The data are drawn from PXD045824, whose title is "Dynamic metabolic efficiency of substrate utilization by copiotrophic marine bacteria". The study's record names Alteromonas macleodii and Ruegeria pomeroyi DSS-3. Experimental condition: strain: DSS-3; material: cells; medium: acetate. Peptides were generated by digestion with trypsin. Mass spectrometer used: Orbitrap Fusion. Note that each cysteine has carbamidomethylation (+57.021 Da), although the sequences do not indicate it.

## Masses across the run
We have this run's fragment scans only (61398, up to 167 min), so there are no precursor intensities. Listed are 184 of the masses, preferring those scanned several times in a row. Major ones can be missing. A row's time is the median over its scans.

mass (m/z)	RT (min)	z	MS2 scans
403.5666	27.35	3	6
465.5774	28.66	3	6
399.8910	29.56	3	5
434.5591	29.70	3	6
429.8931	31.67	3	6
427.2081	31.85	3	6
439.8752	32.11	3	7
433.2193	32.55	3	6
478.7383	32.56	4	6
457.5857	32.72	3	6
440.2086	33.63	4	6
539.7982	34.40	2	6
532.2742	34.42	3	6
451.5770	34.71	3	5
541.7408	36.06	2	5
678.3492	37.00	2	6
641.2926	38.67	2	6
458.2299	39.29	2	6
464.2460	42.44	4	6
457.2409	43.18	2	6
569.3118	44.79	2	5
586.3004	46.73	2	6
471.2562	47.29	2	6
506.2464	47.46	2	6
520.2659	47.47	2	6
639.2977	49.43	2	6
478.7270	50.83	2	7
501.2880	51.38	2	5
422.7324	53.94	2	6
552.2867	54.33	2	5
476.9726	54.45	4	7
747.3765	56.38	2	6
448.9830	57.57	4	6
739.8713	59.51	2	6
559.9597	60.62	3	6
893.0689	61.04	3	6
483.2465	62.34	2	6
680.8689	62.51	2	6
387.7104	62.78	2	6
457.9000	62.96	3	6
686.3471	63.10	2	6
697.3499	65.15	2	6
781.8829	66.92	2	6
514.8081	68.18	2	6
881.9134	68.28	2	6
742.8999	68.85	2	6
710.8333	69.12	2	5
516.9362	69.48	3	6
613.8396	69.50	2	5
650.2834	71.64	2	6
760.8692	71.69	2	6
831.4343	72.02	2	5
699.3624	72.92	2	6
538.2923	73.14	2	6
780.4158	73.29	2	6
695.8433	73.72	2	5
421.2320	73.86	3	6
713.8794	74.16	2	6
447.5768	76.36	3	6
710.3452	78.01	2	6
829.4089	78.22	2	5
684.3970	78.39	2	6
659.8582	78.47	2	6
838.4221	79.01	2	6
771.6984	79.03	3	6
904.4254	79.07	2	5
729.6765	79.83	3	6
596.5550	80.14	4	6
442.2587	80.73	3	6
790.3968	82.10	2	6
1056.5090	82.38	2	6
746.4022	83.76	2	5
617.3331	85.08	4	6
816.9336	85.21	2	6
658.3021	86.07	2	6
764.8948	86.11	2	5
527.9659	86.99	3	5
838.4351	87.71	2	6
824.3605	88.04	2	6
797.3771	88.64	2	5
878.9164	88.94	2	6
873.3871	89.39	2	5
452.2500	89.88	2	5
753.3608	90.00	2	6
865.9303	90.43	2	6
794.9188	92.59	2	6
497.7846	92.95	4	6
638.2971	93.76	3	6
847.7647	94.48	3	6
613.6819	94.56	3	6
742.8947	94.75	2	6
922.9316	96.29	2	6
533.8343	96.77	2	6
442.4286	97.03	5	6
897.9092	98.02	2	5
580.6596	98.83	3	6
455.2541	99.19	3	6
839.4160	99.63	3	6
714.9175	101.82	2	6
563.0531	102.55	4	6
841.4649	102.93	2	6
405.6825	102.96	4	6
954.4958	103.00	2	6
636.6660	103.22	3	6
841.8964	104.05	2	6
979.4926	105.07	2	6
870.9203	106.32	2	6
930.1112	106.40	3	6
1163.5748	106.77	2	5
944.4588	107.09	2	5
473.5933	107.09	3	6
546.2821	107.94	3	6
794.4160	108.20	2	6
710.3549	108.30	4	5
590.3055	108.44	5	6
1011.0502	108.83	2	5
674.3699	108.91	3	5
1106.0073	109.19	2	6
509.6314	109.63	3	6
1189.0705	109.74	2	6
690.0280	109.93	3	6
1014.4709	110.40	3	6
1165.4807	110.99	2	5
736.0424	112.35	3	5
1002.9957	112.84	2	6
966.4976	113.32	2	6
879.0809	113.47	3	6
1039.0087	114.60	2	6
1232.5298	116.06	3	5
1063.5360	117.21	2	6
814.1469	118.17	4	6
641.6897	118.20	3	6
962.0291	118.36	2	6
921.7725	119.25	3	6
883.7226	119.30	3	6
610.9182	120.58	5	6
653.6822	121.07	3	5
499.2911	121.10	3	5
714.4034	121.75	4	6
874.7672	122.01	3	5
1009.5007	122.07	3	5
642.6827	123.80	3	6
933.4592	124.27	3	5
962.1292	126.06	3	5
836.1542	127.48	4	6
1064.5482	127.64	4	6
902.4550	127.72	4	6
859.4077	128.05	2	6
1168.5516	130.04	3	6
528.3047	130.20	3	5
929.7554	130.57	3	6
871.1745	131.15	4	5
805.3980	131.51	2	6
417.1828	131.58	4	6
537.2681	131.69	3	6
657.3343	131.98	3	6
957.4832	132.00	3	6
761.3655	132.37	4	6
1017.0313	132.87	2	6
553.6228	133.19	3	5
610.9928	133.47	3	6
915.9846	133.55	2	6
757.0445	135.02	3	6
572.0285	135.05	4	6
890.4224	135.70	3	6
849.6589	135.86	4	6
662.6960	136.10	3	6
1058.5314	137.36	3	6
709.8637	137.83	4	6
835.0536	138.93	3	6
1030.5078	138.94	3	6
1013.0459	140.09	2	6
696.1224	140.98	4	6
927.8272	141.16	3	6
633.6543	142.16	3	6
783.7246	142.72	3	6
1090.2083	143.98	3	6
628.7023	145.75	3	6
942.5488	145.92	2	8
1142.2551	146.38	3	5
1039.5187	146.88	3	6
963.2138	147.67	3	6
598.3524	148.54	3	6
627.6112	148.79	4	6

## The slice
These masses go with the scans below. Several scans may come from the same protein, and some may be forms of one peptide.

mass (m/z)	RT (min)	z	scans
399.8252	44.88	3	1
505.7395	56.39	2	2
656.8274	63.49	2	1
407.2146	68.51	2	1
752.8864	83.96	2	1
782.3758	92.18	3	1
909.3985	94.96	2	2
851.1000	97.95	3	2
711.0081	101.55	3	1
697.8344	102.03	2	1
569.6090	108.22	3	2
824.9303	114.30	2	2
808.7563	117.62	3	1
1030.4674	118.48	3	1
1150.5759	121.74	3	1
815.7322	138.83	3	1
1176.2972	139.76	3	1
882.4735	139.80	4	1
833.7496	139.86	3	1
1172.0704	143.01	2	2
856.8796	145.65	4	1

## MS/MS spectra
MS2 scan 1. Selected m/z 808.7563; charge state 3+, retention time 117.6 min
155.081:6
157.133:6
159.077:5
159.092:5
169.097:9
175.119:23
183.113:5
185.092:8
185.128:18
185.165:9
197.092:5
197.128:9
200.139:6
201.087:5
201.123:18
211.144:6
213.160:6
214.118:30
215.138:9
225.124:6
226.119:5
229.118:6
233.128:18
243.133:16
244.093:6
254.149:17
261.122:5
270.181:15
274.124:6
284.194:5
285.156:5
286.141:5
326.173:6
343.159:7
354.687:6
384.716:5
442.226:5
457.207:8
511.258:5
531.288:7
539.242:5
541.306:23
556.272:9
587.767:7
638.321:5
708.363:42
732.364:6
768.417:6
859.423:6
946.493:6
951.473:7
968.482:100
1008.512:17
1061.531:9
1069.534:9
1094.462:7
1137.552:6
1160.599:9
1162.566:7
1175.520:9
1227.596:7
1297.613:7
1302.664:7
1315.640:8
Best match: VNAGDVVIALSASGTTPYPTSFTR
Confidence in the match: probable
Source protein: Glucokinase regulator-related protein (SPO1840, Q5LSC8)
Annotation: 968.482 y8; 708.363 y6; 214.118 b2; 175.119 y1; 233.128 int(PY-CO); 185.128 int(IA); 201.123 int(LS); 1069.534 y9; 185.165 int(VI-CO); 1061.531 y21-H2O^2; 556.272 b6; 457.207 b5; 343.159 int(AGDV); 1297.613 y12-NH3; 1227.596 y11; 951.473 y8-NH3; 157.133 int(IA-CO); 244.093 int(AGD); 213.160 int(VI); 354.687 y6^2; 768.417 b8; 539.242 b6-NH3; 159.077 int(SA); 638.321 b7-NH3; 261.122 int(PY); 285.156 b3; 183.113 int(LS-H2O); 286.141 int(PTS); 197.092 b2-NH3

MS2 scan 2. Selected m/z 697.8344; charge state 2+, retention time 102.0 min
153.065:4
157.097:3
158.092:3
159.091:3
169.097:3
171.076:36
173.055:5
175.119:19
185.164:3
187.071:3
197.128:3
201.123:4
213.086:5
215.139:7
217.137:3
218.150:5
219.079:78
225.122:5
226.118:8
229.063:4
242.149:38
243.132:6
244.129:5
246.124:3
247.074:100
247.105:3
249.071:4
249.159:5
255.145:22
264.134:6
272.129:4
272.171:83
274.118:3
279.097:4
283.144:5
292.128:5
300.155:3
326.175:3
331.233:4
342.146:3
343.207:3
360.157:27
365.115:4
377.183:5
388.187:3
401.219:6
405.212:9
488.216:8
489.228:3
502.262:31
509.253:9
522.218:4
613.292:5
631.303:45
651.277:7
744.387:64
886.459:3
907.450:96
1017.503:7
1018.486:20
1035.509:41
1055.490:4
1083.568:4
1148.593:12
Best match: DMLQYIETEPR
Confidence in the match: confident
Source protein: Ser/Thr protein phosphatase family protein (SPO2953, Q5LP95)
Annotation: 247.074 b2; 907.450 y7; 272.171 y2; 219.079 a2; 744.387 y6; 631.303 y5; 1035.509 y8; 242.149 int(LQ); 502.262 y4; 360.157 b3; 255.145 y2-NH3; 1018.486 y8-NH3; 175.119 y1; 1148.593 y9; 509.253 y8-H2O^2; 405.212 int(LQY); 488.216 b4; 215.139 int(IE-CO); 651.277 b5; 1017.503 y8-H2O; 243.132 int(IE); 264.134 int(QY-CO); 225.122 int(IE-H2O); 292.128 int(QY); 613.292 y5-H2O; 229.063 b2-H2O; 158.092 y1-NH3; 342.146 b3-H2O

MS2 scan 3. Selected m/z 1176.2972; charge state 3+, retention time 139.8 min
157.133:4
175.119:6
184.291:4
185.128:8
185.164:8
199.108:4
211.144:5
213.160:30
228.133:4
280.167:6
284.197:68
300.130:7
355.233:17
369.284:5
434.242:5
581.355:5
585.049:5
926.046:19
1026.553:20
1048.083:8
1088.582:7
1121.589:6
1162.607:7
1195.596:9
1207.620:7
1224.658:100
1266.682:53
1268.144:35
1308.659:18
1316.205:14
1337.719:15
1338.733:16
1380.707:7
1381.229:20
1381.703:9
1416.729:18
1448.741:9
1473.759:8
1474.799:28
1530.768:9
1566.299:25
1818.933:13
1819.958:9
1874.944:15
Best match: IVAIANNAEVPLFGLADCAIHLPTPPEVIAGSTR
Confidence in the match: probable
Source protein: Glucokinase regulator-related protein (SPO1840, Q5LSC8)
Annotation: 1224.658 y12; 284.197 b3; 1266.682 y24^2; 213.160 b2; 1474.799 y14; 1026.553 y10; 355.233 int(VAIA); 1338.733 y13 13C; 1337.719 y13; 1316.205 y25^2; 1818.933 y17; 185.128 int(AI); 185.164 a2; 300.130 int(ANN); 1207.620 y12-NH3; 1380.707 y26^2; 175.119 y1; 211.144 int(PL); 157.133 int(AI-CO); 199.108 int(PT)

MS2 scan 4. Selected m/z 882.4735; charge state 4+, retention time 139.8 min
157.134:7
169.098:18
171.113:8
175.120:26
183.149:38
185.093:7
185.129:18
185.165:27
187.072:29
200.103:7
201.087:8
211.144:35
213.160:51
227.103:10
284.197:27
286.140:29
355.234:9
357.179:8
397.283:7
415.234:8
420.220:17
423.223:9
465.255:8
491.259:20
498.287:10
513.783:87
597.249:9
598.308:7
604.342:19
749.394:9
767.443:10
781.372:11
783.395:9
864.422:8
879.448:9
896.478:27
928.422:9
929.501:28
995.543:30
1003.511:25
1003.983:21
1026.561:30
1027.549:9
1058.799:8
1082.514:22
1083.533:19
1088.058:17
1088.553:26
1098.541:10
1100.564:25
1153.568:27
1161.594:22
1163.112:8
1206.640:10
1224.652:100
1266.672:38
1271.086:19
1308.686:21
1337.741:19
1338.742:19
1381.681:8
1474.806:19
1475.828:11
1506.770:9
The same neutral mass as scan 3, at another charge and at about the same time. Shared peaks include scan 3's b2, b3, y1, y10, y12, y13, y14 and y24^2.
Best match: IVAIANNAEVPLFGLADCAIHLPTPPEVIAGSTR
Confidence in the match: confident
Source protein: Glucokinase regulator-related protein (SPO1840, Q5LSC8)
Annotation: 1224.652 y12; 513.783 y10^2; 213.160 b2; 1266.672 y24^2; 183.149 int(PL-CO); 211.144 int(PL); 1026.561 y10; 995.543 b10; 187.072 int(AD); 929.501 y9; 284.197 b3; 185.165 a2; 896.478 b9; 175.120 y1; 1088.553 y21^2 13C; 1161.594 y22^2; 491.259 y5; 1338.742 y13 13C; 604.342 y6; 1474.806 y14; 1337.741 y13; 185.129 int(AI); 420.220 y4; 1088.058 y21^2; 767.443 b8; 227.103 int(PE); 1206.640 y12-H2O; 423.223 int(PPEV); 355.234 int(VAIA); 879.448 b9-NH3; 357.179 int(GLAD); 201.087 int(AE); 171.113 int(VA); 465.255 y9^2; 415.234 int(PLFG); 157.134 int(AI-CO); 397.283 b4

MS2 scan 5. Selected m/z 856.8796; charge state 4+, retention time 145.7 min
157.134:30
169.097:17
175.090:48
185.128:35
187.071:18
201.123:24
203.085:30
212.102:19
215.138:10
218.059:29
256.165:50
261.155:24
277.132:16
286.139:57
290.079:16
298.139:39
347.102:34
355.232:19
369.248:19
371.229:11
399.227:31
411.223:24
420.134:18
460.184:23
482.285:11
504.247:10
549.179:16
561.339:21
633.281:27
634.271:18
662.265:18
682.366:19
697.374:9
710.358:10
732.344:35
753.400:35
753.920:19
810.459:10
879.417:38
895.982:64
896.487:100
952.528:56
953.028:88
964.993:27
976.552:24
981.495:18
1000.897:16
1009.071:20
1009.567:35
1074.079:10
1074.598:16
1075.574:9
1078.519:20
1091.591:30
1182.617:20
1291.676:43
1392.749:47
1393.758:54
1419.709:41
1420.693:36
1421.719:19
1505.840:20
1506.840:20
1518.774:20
Best match: no confident match
Seems to contain ions of: AMGCEIIGDIITSLDTSARPFVAK, charge 3, m/z 855.77; its peaks: 203.085 b2; 420.134 b4; 549.179 b5; 561.339 y5; 662.265 b6; 976.552 y9; 1091.591 y10; 1392.749 y13; 1505.840 y14

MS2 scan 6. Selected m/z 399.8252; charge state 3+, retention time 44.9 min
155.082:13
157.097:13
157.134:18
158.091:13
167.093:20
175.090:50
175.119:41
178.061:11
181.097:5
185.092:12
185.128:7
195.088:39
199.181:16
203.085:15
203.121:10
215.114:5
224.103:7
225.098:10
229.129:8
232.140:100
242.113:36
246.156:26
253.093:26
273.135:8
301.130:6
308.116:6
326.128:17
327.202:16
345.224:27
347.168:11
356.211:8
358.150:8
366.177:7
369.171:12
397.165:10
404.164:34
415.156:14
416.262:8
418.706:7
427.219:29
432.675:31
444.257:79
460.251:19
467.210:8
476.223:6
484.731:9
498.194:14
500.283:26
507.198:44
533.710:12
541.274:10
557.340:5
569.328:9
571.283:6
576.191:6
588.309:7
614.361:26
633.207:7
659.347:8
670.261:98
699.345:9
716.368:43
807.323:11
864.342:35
Best match: MAMGHYCDGR
Confidence in the match: confident
Source protein: Ser/Thr protein phosphatase family protein (SPO2953, Q5LP95)
Annotation: 232.140 y2; 670.261 y5; 175.090 a2; 507.198 y4; 175.119 y1; 195.088 int(GH); 864.342 y7; 404.164 y6^2; 432.675 y7^2; 167.093 int(GH-CO); 326.128 int(MGH); 203.085 b2; 498.194 y8^2; 158.091 y1-NH3; 533.710 y9^2; 807.323 y6; 347.168 y3; 397.165 int(AMGH); 358.150 int(GHY); 273.135 int(HY-CO); 576.191 int(HYCD); 301.130 int(HY); 215.114 y2-NH3
Likely co-fragmented peptide: LLDHGAQDVAR, charge 3, m/z 398.88; its peaks: 246.156 y2; 345.224 y3; 460.251 y4; 588.309 y5; 659.347 y6; 716.368 y7

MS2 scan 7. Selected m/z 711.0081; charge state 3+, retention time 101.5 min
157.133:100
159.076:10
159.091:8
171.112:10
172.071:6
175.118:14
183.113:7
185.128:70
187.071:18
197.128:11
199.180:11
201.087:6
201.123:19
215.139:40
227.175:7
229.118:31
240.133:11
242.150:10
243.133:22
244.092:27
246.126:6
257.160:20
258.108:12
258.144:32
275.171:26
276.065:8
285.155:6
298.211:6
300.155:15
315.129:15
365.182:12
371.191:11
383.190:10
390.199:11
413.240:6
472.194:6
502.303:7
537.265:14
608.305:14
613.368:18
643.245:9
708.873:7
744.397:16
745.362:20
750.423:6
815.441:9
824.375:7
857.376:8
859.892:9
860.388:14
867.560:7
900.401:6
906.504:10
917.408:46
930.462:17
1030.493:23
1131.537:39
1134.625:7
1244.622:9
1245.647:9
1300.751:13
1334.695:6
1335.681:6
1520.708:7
Best match: ALLDAGADCLTLGDHAFDQK
Confidence in the match: confident
Source protein: Ser/Thr protein phosphatase family protein (SPO2953, Q5LP95)
Annotation: 157.133 a2; 185.128 b2; 917.408 y8; 215.139 int(LT); 1131.537 y10; 258.144 y2-NH3; 229.118 int(LD); 244.092 int(DQ); 275.171 y2; 1030.493 y9; 745.362 y6; 257.160 y2-H2O; 201.123 int(LD-CO); 187.071 int(DA); 315.129 int(DAGA); 608.305 y5; 860.388 y7; 537.265 y4; 390.199 y3; 197.128 int(LT-H2O); 199.180 int(LL-CO); 171.112 int(LG); 159.076 int(DA-CO); 1244.622 y11; 859.892 y16^2; 276.065 int(DC); 824.375 y15^2; 227.175 int(LL); 298.211 b3; 413.240 b4
Likely co-fragmented peptide: EIGTVEGIAEGDVLHPLQQK, charge 3, m/z 711.71; its peaks: 243.133 b2; 300.155 b3; 613.368 y5; 750.423 y6; 1134.625 y10; 1334.695 y12

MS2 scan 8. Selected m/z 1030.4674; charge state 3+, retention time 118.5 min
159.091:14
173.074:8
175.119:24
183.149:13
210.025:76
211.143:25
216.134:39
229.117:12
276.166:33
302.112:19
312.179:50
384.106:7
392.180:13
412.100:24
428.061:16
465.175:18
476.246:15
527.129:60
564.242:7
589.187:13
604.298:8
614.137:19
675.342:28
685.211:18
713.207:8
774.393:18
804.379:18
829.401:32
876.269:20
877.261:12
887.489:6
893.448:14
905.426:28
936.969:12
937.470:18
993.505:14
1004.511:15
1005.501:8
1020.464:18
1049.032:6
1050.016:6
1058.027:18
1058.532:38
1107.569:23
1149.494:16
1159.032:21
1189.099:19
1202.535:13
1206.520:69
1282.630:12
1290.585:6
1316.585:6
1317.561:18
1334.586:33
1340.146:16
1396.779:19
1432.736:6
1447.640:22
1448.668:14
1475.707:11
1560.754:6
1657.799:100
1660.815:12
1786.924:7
Best match: no reliable match

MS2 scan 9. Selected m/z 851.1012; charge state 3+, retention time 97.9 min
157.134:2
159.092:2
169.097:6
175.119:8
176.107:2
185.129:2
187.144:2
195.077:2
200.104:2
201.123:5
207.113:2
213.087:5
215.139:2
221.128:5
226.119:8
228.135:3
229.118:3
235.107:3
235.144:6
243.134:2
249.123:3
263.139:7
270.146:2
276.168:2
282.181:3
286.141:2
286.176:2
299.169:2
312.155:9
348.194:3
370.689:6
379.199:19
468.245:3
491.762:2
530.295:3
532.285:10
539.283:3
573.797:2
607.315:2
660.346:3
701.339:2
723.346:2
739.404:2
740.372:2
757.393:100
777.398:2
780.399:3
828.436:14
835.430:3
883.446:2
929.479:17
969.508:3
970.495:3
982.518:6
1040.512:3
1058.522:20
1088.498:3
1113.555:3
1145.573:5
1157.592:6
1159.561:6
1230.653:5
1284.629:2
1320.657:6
Best match: FTPALGEATVSGVYVETAPQGGAATR as its M+1 isotope
Confidence in the match: probable
Source protein: Ser/Thr protein phosphatase family protein (SPO2953, Q5LP95)
Annotation: 757.393 y8; 1058.522 y11; 379.199 y8^2; 929.479 y10; 828.436 y9; 532.285 y6; 175.119 y1; 226.119 int(PQ); 263.139 int(VY); 1157.592 y12; 235.144 int(VY-CO); 1320.657 y13; 370.689 y8-NH3^2; 169.097 int(PA); 221.128 a2; 1230.653 b13; 201.123 int(TV); 229.118 int(VE); 468.245 int(PALGE); 1113.555 b12-H2O; 282.181 int(PAL); 539.283 int(PALGEA); 1040.512 y11-H2O; 660.346 y7; 249.123 b2; 969.508 b10-H2O; 530.295 b5; 185.129 int(AL); 740.372 y8-NH3; 270.146 int(TPA); 157.134 int(AL-CO); 276.168 y2; 200.104 int(GAA)

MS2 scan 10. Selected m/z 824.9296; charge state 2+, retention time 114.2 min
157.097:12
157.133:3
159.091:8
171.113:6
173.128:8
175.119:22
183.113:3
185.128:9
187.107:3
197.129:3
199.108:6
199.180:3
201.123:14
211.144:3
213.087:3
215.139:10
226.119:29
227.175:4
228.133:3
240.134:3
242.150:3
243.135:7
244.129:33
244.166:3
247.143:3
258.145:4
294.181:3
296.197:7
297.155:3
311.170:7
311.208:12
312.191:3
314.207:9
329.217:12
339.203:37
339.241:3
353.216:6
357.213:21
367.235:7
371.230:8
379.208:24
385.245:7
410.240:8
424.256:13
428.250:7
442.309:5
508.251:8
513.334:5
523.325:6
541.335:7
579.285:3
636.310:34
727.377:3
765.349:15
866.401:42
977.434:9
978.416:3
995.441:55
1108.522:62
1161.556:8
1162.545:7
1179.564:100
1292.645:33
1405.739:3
Best match: GVSLIALETEGAEGFR
Confidence in the match: confident
Source protein: Acyl-CoA dehydrogenase (acdA-2, Q5LVW3)
Annotation: 1179.564 y11; 1108.522 y10; 995.441 y9; 866.401 y8; 339.203 b4-H2O; 636.310 y6; 1292.645 y12; 244.129 b3; 226.119 b3-H2O; 379.208 y3; 175.119 y1; 357.213 b4; 765.349 y7; 201.123 int(SL); 329.217 a4; 157.097 b2; 215.139 int(LE-CO); 977.434 y9-H2O; 185.128 int(IA); 314.207 int(SLI); 508.251 y4; 1161.556 y11-H2O; 173.128 int(SL-CO); 385.245 int(SLIA); 541.335 b6; 1162.545 y11-NH3; 296.197 int(SLI-H2O); 243.135 int(LE); 523.325 b6-H2O; 227.175 int(LI); 199.180 int(LI-CO); 579.285 y5; 157.133 int(IA-CO); 1405.739 y13; 187.107 int(VS); 978.416 y9-NH3; 183.113 int(SL-H2O)

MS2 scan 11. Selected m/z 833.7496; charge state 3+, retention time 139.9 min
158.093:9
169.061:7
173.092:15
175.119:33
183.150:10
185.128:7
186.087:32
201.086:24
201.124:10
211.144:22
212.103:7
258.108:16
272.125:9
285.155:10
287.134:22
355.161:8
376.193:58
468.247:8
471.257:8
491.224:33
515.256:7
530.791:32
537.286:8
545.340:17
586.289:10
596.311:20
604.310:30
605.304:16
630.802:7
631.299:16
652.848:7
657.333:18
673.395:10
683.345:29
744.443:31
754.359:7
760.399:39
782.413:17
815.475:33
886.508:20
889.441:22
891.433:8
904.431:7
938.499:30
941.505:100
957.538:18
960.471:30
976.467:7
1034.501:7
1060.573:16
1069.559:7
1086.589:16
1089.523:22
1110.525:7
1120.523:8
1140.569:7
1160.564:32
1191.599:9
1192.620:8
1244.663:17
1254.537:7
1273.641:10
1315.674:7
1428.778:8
Best match: RGDGGTIDGFLNGVAMGVVPYFTR
Confidence in the match: probable
Source protein: NADH dehydrogenase I, L subunit (nuoL, Q5LPT4)
Annotation: 175.119 y1; 938.499 y8; 683.345 y5; 1089.523 b11; 657.333 b7; 782.413 y6; 586.289 y4; 158.093 y1-NH3; 754.359 b8-H2O; 976.467 b10; 1069.559 y9; 630.802 b13^2; 1140.569 y10

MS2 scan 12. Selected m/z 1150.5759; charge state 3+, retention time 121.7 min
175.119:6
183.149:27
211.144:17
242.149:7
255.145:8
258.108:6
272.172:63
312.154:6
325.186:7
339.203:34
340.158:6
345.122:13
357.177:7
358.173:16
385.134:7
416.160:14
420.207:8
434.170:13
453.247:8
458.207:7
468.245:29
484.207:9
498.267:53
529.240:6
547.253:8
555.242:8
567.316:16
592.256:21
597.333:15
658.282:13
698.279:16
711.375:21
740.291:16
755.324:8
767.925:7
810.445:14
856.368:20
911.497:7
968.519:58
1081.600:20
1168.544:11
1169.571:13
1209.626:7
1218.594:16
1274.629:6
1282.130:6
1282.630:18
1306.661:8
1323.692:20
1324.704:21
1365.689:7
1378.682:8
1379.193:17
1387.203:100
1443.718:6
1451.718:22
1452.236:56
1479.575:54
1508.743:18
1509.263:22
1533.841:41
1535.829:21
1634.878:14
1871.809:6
Best match: no confident match

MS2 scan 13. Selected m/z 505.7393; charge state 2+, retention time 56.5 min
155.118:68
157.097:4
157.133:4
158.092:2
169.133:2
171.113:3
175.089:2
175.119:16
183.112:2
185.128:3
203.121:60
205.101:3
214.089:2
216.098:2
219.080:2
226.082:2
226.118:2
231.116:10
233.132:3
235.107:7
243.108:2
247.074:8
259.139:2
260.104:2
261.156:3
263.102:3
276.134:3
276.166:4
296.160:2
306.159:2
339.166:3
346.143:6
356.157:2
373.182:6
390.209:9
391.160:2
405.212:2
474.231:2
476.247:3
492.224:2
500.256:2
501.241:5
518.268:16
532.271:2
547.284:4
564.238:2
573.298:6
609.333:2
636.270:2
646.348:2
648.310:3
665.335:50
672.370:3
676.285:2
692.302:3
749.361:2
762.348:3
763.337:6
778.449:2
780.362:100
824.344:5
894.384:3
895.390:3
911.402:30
Best match: VMDFQNTR
Confidence in the match: confident
Source protein: Acyl-CoA dehydrogenase (acdA-2, Q5LVW3)
Annotation: 780.362 y6; 203.121 a2; 665.335 y5; 911.402 y7; 175.119 y1; 518.268 y4; 231.116 b2; 390.209 y3; 247.074 int(MD); 235.107 int(DF-CO); 346.143 b3; 373.182 y3-NH3; 763.337 y6-NH3; 501.241 y4-NH3; 276.166 y2; 648.310 y5-NH3; 276.134 int(FQ); 894.384 y7-NH3; 762.348 y6-H2O; 263.102 int(DF); 158.092 y1-NH3; 500.256 y4-H2O; 216.098 int(NT); 243.108 int(QN); 391.160 int(DFQ); 219.080 int(MD-CO); 259.139 y2-NH3

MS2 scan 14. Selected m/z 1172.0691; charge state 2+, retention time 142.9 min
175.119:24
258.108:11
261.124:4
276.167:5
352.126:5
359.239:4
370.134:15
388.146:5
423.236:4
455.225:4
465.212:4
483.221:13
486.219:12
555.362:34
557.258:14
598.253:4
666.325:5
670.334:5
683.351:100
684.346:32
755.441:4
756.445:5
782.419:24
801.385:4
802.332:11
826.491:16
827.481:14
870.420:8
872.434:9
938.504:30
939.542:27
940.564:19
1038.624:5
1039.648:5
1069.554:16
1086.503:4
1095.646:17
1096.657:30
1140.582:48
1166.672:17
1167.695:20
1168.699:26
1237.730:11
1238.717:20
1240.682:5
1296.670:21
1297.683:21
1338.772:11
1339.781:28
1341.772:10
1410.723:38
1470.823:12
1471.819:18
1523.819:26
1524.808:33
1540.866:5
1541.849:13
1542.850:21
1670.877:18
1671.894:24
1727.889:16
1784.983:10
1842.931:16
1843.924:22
Against scan 11, the neutral mass is about 156.10 Da lighter. Shared peaks include that scan's y1, y5, y6, y8, y9 and y10.
Best match: GDGGTIDGFLNGVAMGVVPYFTR
Confidence in the match: confident
Source protein: NADH dehydrogenase I, L subunit (nuoL, Q5LPT4)
Annotation: 683.351 y5; 1140.582 y10; 1410.723 y13; 938.504 y8; 1523.819 y14; 175.119 y1; 1671.894 y15 13C; 782.419 y6; 1843.924 y17 13C; 1297.683 y12 13C; 1296.670 y12; 1670.877 y15; 1069.554 y9; 1842.931 y17; 1727.889 y16; 370.134 b5-H2O; 483.221 b6-H2O; 802.332 b9-H2O; 388.146 b5; 666.325 y5-NH3; 276.167 y2; 1086.503 b12-H2O; 423.236 y3; 261.124 int(PY); 598.253 b7-H2O

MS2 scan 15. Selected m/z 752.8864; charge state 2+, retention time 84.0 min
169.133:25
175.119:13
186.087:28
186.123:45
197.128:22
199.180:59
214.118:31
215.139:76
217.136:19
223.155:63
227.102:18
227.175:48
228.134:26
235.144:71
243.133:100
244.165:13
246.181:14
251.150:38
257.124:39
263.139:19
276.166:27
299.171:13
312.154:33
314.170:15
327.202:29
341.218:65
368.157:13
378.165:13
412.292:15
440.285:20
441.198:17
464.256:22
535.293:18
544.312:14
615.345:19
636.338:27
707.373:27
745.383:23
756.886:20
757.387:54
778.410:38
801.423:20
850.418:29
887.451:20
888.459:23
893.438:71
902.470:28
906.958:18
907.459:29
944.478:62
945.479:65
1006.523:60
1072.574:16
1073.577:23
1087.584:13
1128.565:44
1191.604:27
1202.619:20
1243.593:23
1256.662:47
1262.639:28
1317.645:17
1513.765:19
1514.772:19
Best match: LEAGQLDAATASMVK
Confidence in the match: confident
Source protein: Acyl-CoA dehydrogenase (acdA-2, Q5LVW3)
Annotation: 243.133 b2; 215.139 a2; 893.438 y9; 1006.523 y10; 257.124 int(AGQ); 778.410 y8; 1262.639 y13; 707.373 y7; 1191.604 y12; 636.338 y6; 464.256 y4; 535.293 y5; 314.170 b3; 246.181 y2; 299.171 int(GQL)

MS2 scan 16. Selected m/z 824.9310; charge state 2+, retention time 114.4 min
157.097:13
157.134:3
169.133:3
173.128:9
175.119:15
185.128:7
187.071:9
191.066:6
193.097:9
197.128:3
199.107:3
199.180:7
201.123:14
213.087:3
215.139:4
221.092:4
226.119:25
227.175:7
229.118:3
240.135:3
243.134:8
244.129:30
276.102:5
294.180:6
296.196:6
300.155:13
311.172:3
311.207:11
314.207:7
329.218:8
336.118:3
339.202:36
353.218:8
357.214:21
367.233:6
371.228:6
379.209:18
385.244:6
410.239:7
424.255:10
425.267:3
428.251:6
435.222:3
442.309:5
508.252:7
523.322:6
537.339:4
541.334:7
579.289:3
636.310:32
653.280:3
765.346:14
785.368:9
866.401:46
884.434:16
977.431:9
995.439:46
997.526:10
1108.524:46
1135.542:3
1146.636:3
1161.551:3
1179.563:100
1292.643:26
Same precursor as scan 10 and at about the same time. The peaks in common include scan 10's y5, y6, y7, y8, y9, y10, y11 and y12.
Best match: GVSLIALETEGAEGFR
Confidence in the match: confident
Source protein: Acyl-CoA dehydrogenase (acdA-2, Q5LVW3)
Annotation: 1179.563 y11; 1108.524 y10; 995.439 y9; 866.401 y8; 339.202 b4-H2O; 636.310 y6; 244.129 b3; 1292.643 y12; 226.119 b3-H2O; 357.214 b4; 379.209 y3; 175.119 y1; 201.123 int(SL); 765.346 y7; 157.097 b2; 977.431 y9-H2O; 173.128 int(SL-CO); 187.071 int(EG); 329.218 a4; 243.134 int(LE); 541.334 b6; 227.175 int(LI); 199.180 int(LI-CO); 185.128 int(IA); 314.207 int(SLI); 508.252 y4; 385.244 int(SLIA); 296.196 int(SLI-H2O); 523.322 b6-H2O; 215.139 int(LE-CO); 1161.551 y11-H2O; 157.134 int(IA-CO); 579.289 y5
Likely co-fragmented peptide: DPVSTGDLVIIEGYDG, charge 2, m/z 825.40; its peaks: 191.066 y2; 213.087 b2; 653.280 y6; 785.368 b8; 884.434 b9; 997.526 b10

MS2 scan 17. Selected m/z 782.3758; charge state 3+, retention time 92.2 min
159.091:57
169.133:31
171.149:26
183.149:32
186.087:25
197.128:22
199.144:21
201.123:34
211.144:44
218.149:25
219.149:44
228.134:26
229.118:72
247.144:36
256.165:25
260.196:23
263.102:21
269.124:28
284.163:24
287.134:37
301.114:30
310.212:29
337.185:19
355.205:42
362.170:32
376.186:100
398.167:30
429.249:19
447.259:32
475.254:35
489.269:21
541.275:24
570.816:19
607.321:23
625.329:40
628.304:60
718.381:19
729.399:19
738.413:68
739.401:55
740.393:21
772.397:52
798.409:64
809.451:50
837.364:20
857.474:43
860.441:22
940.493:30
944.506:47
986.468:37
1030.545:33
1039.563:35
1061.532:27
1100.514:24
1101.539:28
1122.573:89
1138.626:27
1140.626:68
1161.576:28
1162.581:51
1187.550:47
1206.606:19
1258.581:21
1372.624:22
Best match: LDFVVVNGENASNGMGLSGEHAK
Confidence in the match: confident
Source protein: Ser/Thr protein phosphatase family protein (SPO2953, Q5LP95)
Annotation: 376.186 b3; 229.118 b2; 798.409 y8; 628.304 y6; 1187.550 y12; 355.205 y3; 986.468 y10; 475.254 b4; 201.123 a2; 362.170 int(DFV); 447.259 a4; 301.114 int(NGE); 218.149 y2; 541.275 y5; 1100.514 y11; 1372.624 y14; 1258.581 y13
Likely co-fragmented peptide: ISHSSLLPDGQAPVSPSAIAAEAK, charge 3, m/z 782.75; its peaks: 489.269 y5; 625.329 b6; 738.413 b7; 857.474 y9; 944.506 y10; 1140.626 y12; 1206.606 b12

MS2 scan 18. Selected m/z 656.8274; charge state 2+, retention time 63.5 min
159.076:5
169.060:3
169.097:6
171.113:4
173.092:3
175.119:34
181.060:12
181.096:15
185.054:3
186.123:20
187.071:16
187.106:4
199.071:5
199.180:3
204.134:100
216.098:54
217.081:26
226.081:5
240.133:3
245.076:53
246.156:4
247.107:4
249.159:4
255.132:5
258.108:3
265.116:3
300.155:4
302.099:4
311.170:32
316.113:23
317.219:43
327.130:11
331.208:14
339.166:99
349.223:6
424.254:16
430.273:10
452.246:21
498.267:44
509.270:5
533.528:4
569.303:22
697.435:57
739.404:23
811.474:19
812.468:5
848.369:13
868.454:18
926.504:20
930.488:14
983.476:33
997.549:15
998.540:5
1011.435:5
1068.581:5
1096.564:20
Best match: DEAADNPAVLAAR
Confidence in the match: confident
Source protein: SH3b domain-containing protein (SPO2073, Q5LRQ2)
Annotation: 697.435 y7; 245.076 b2; 175.119 y1; 217.081 a2; 316.113 b3; 926.504 y9; 811.474 y8; 997.549 y10; 327.130 int(DNP); 430.273 y4; 349.223 y7^2; 1068.581 y11; 246.156 y2; 258.108 int(AAD)
Likely co-fragmented peptide: SQIDEGLAPPER, charge 2, m/z 656.33; its peaks: 216.098 b2; 498.267 y4; 569.303 y5; 739.404 y7; 868.454 y8; 983.476 y9; 1096.564 y10

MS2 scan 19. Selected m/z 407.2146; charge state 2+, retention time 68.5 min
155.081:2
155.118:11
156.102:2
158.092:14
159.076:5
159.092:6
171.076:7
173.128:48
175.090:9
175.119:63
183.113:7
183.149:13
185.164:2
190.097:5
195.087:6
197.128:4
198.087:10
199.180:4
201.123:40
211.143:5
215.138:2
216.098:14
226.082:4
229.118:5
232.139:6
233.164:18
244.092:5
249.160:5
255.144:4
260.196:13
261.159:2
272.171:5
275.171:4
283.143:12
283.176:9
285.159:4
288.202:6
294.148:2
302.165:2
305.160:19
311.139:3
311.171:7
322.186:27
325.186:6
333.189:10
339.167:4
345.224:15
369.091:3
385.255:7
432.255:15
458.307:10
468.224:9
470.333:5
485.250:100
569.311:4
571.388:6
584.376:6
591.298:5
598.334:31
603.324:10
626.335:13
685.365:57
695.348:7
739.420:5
Best match: GASLYFR
Confidence in the match: confident
Source protein: Lipoprotein (HW564_20200, A0A850LNT1)
Annotation: 485.250 y3; 175.119 y1; 685.365 y5; 173.128 int(SL-CO); 201.123 int(SL); 598.334 y4; 322.186 y2; 305.160 y2-NH3; 158.092 y1-NH3; 216.098 b3; 283.143 int(YF-CO); 198.087 b3-H2O; 468.224 y3-NH3; 183.113 int(SL-H2O); 311.171 b4-H2O; 159.076 int(AS); 311.139 int(YF)
Likely co-fragmented peptide: AMGGHSDLLLGHVASR, charge 4, m/z 405.96; its peaks: 333.189 y3; 432.255 y4; 569.311 y5; 626.335 y6; 739.420 y7

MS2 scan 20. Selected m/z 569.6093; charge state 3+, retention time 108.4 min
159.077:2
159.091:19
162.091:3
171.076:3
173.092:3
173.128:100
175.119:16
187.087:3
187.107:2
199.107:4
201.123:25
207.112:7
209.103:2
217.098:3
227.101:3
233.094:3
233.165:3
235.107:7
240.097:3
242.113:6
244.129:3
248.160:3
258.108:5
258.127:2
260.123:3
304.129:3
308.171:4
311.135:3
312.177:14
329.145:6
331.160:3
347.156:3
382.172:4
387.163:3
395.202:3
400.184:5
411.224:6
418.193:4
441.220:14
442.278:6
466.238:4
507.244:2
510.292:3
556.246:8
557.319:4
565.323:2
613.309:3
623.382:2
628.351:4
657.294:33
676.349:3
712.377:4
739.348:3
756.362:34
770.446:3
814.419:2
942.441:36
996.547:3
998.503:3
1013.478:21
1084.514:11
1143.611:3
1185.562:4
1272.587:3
Best match: SLFSSTAAWVTDEHR
Confidence in the match: confident
Source protein: Acyl-CoA dehydrogenase (acdA-2, Q5LVW3)
Annotation: 173.128 a2; 942.441 y7; 756.362 y6; 657.294 y5; 201.123 b2; 1013.478 y8; 159.091 imm(W); 175.119 y1; 312.177 y2; 441.220 y3; 1084.514 y9; 556.246 y4; 207.112 int(FS-CO); 235.107 int(FS); 242.113 int(STA-H2O); 1185.562 y10; 331.160 int(STAA); 217.098 int(FS-H2O); 260.123 int(STA); 347.156 int(SSTA); 173.092 int(TA); 1272.587 y11; 244.129 int(TAA); 507.244 y8^2
Likely co-fragmented peptide: VSAVHAFPEFLVYTK, charge 3, m/z 569.97; its peaks: 187.107 b2; 248.160 y2; 411.224 y3; 510.292 y4; 712.377 b7; 770.446 y6; 1143.611 y9

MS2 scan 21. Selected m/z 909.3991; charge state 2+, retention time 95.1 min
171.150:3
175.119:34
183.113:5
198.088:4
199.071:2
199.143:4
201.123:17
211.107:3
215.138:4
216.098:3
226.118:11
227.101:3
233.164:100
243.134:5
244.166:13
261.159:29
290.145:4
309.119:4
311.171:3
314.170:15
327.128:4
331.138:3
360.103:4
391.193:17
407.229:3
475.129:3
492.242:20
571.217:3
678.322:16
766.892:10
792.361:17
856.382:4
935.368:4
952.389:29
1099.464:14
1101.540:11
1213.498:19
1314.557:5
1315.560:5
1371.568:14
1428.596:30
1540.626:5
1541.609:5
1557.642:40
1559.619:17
Best match: FIEGGTNFCNWTTDR
Confidence in the match: confident
Source protein: Lipoprotein (HW564_20200, A0A850LNT1)
Annotation: 233.164 a2; 1557.642 y13; 175.119 y1; 1428.596 y12; 952.389 y7; 261.159 b2; 492.242 y4; 1213.498 y9; 792.361 y6; 391.193 y3; 678.322 y5; 1371.568 y11; 1099.464 y8; 243.134 int(IE); 1315.560 y10 13C; 1540.626 y13-NH3; 1314.557 y10; 290.145 y2; 935.368 y7-NH3; 198.088 int(TN-H2O); 215.138 int(IE-CO); 216.098 int(TN)

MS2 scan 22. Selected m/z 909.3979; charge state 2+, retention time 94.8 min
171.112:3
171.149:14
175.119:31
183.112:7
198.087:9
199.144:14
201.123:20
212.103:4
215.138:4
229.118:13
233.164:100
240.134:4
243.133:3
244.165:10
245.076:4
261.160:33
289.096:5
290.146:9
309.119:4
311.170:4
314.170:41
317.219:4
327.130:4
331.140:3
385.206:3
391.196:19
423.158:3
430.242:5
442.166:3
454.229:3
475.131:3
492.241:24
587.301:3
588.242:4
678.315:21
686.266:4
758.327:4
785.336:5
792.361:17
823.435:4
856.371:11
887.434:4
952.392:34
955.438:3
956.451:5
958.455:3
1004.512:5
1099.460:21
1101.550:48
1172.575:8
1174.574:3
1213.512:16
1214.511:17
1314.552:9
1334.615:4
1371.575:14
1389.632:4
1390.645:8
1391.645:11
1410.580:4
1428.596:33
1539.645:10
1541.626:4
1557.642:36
Same precursor as scan 21 and at about the same time. Recurring here: that scan's y6, y7, y8, y9, y10, y11, y12 and y13.
Best match: FIEGGTNFCNWTTDR
Confidence in the match: confident
Source protein: Lipoprotein (HW564_20200, A0A850LNT1)
Annotation: 233.164 a2; 1557.642 y13; 952.392 y7; 261.160 b2; 1428.596 y12; 175.119 y1; 492.241 y4; 1099.460 y8; 678.315 y5; 391.196 y3; 792.361 y6; 1214.511 y9 13C; 1213.512 y9; 1371.575 y11; 290.146 y2; 1314.552 y10; 215.138 int(IE-CO); 1410.580 b12-NH3; 243.133 int(IE)

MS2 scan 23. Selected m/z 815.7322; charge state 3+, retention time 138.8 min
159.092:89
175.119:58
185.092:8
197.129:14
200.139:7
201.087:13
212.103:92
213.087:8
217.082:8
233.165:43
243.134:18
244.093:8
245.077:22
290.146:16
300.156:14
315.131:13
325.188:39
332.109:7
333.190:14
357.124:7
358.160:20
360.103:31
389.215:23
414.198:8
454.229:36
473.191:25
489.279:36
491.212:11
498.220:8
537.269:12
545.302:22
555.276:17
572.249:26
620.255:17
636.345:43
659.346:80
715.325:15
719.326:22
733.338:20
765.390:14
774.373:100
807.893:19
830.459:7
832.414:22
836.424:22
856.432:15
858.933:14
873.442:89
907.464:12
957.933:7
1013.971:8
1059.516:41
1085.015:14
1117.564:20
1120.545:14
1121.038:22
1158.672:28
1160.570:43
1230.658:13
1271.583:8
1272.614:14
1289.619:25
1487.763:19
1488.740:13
Best match: FLDDELVPNIETWVDNGVVDR
Confidence in the match: confident
Source protein: Acyl-CoA dehydrogenase (acdA-2, Q5LVW3)
Annotation: 774.373 y7; 212.103 int(PN); 159.092 imm(W); 873.442 y8; 659.346 y6; 175.119 y1; 233.165 a2; 1160.570 y10; 1059.516 y9; 325.188 int(PNI); 454.229 int(PNIE); 360.103 int(DDE); 1289.619 y11; 473.191 int(LDDE); 389.215 y3; 545.302 y5; 832.414 b7; 245.077 int(DE); 733.338 b6; 358.160 int(DEL); 243.134 int(EL); 620.255 b5; 555.276 int(PNIET); 290.146 y2; 715.325 b6-H2O; 197.129 int(VP); 491.212 b4; 1271.583 y11-H2O; 217.082 int(DE-CO)

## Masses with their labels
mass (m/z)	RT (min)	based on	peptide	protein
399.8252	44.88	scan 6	MAMGHYCDGR	Ser/Thr protein phosphatase family protein (Q5LP95)
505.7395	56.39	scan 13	VMDFQNTR	acdA-2
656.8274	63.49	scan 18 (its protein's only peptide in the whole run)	DEAADNPAVLAAR	SH3b domain-containing protein (Q5LRQ2) (rests on one peptide)
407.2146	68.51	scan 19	GASLYFR	Lipoprotein (A0A850LNT1)
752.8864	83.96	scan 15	LEAGQLDAATASMVK	acdA-2
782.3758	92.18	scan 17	LDFVVVNGENASNGMGLSGEHAK	Ser/Thr protein phosphatase family protein (Q5LP95)
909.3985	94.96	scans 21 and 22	FIEGGTNFCNWTTDR	Lipoprotein (A0A850LNT1)
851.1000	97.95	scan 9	FTPALGEATVSGVYVETAPQGGAATR as its M+1 isotope	Ser/Thr protein phosphatase family protein (Q5LP95)
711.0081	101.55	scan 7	ALLDAGADCLTLGDHAFDQK	Ser/Thr protein phosphatase family protein (Q5LP95)
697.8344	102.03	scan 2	DMLQYIETEPR	Ser/Thr protein phosphatase family protein (Q5LP95)
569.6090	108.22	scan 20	SLFSSTAAWVTDEHR	acdA-2
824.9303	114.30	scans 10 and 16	GVSLIALETEGAEGFR	acdA-2
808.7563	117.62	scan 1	VNAGDVVIALSASGTTPYPTSFTR	Glucokinase regulator-related protein (Q5LSC8)
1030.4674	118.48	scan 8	unknown	-
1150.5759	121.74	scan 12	unknown	-
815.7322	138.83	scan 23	FLDDELVPNIETWVDNGVVDR	acdA-2
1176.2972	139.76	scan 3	IVAIANNAEVPLFGLADCAIHLPTPPEVIAGSTR	Glucokinase regulator-related protein (Q5LSC8)
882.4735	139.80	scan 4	IVAIANNAEVPLFGLADCAIHLPTPPEVIAGSTR	Glucokinase regulator-related protein (Q5LSC8)
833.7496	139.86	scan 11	RGDGGTIDGFLNGVAMGVVPYFTR	nuoL
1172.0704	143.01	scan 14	GDGGTIDGFLNGVAMGVVPYFTR	nuoL
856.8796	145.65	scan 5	unknown	-

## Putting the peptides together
- Scans 1, 3 and 4: 2 peptides of Glucokinase regulator-related protein (SPO1840, Q5LSC8). These scans cover residues 124-147 and 156-189 of its 302 residues.
- Scans 2, 6, 7, 9 and 17: 5 peptides of Ser/Thr protein phosphatase family protein (SPO2953, Q5LP95). These scans cover residues 31-84, 162-171 and 230-255 of its 270 residues.
- Scans 10, 13, 15, 16, 20 and 23: 5 peptides of Acyl-CoA dehydrogenase (acdA-2, Q5LVW3). These scans cover residues 2-16, 25-45, 184-199, 281-288 and 312-326 of its 385 residues.
- Scans 11 and 14: 2 peptides of NADH dehydrogenase I, L subunit (nuoL, Q5LPT4). These scans cover residues 656-679 of its 714 residues.
- Scans 19, 21 and 22: 2 peptides of Lipoprotein (HW564_20200, A0A850LNT1). These scans cover residues 103-124 of its 132 residues.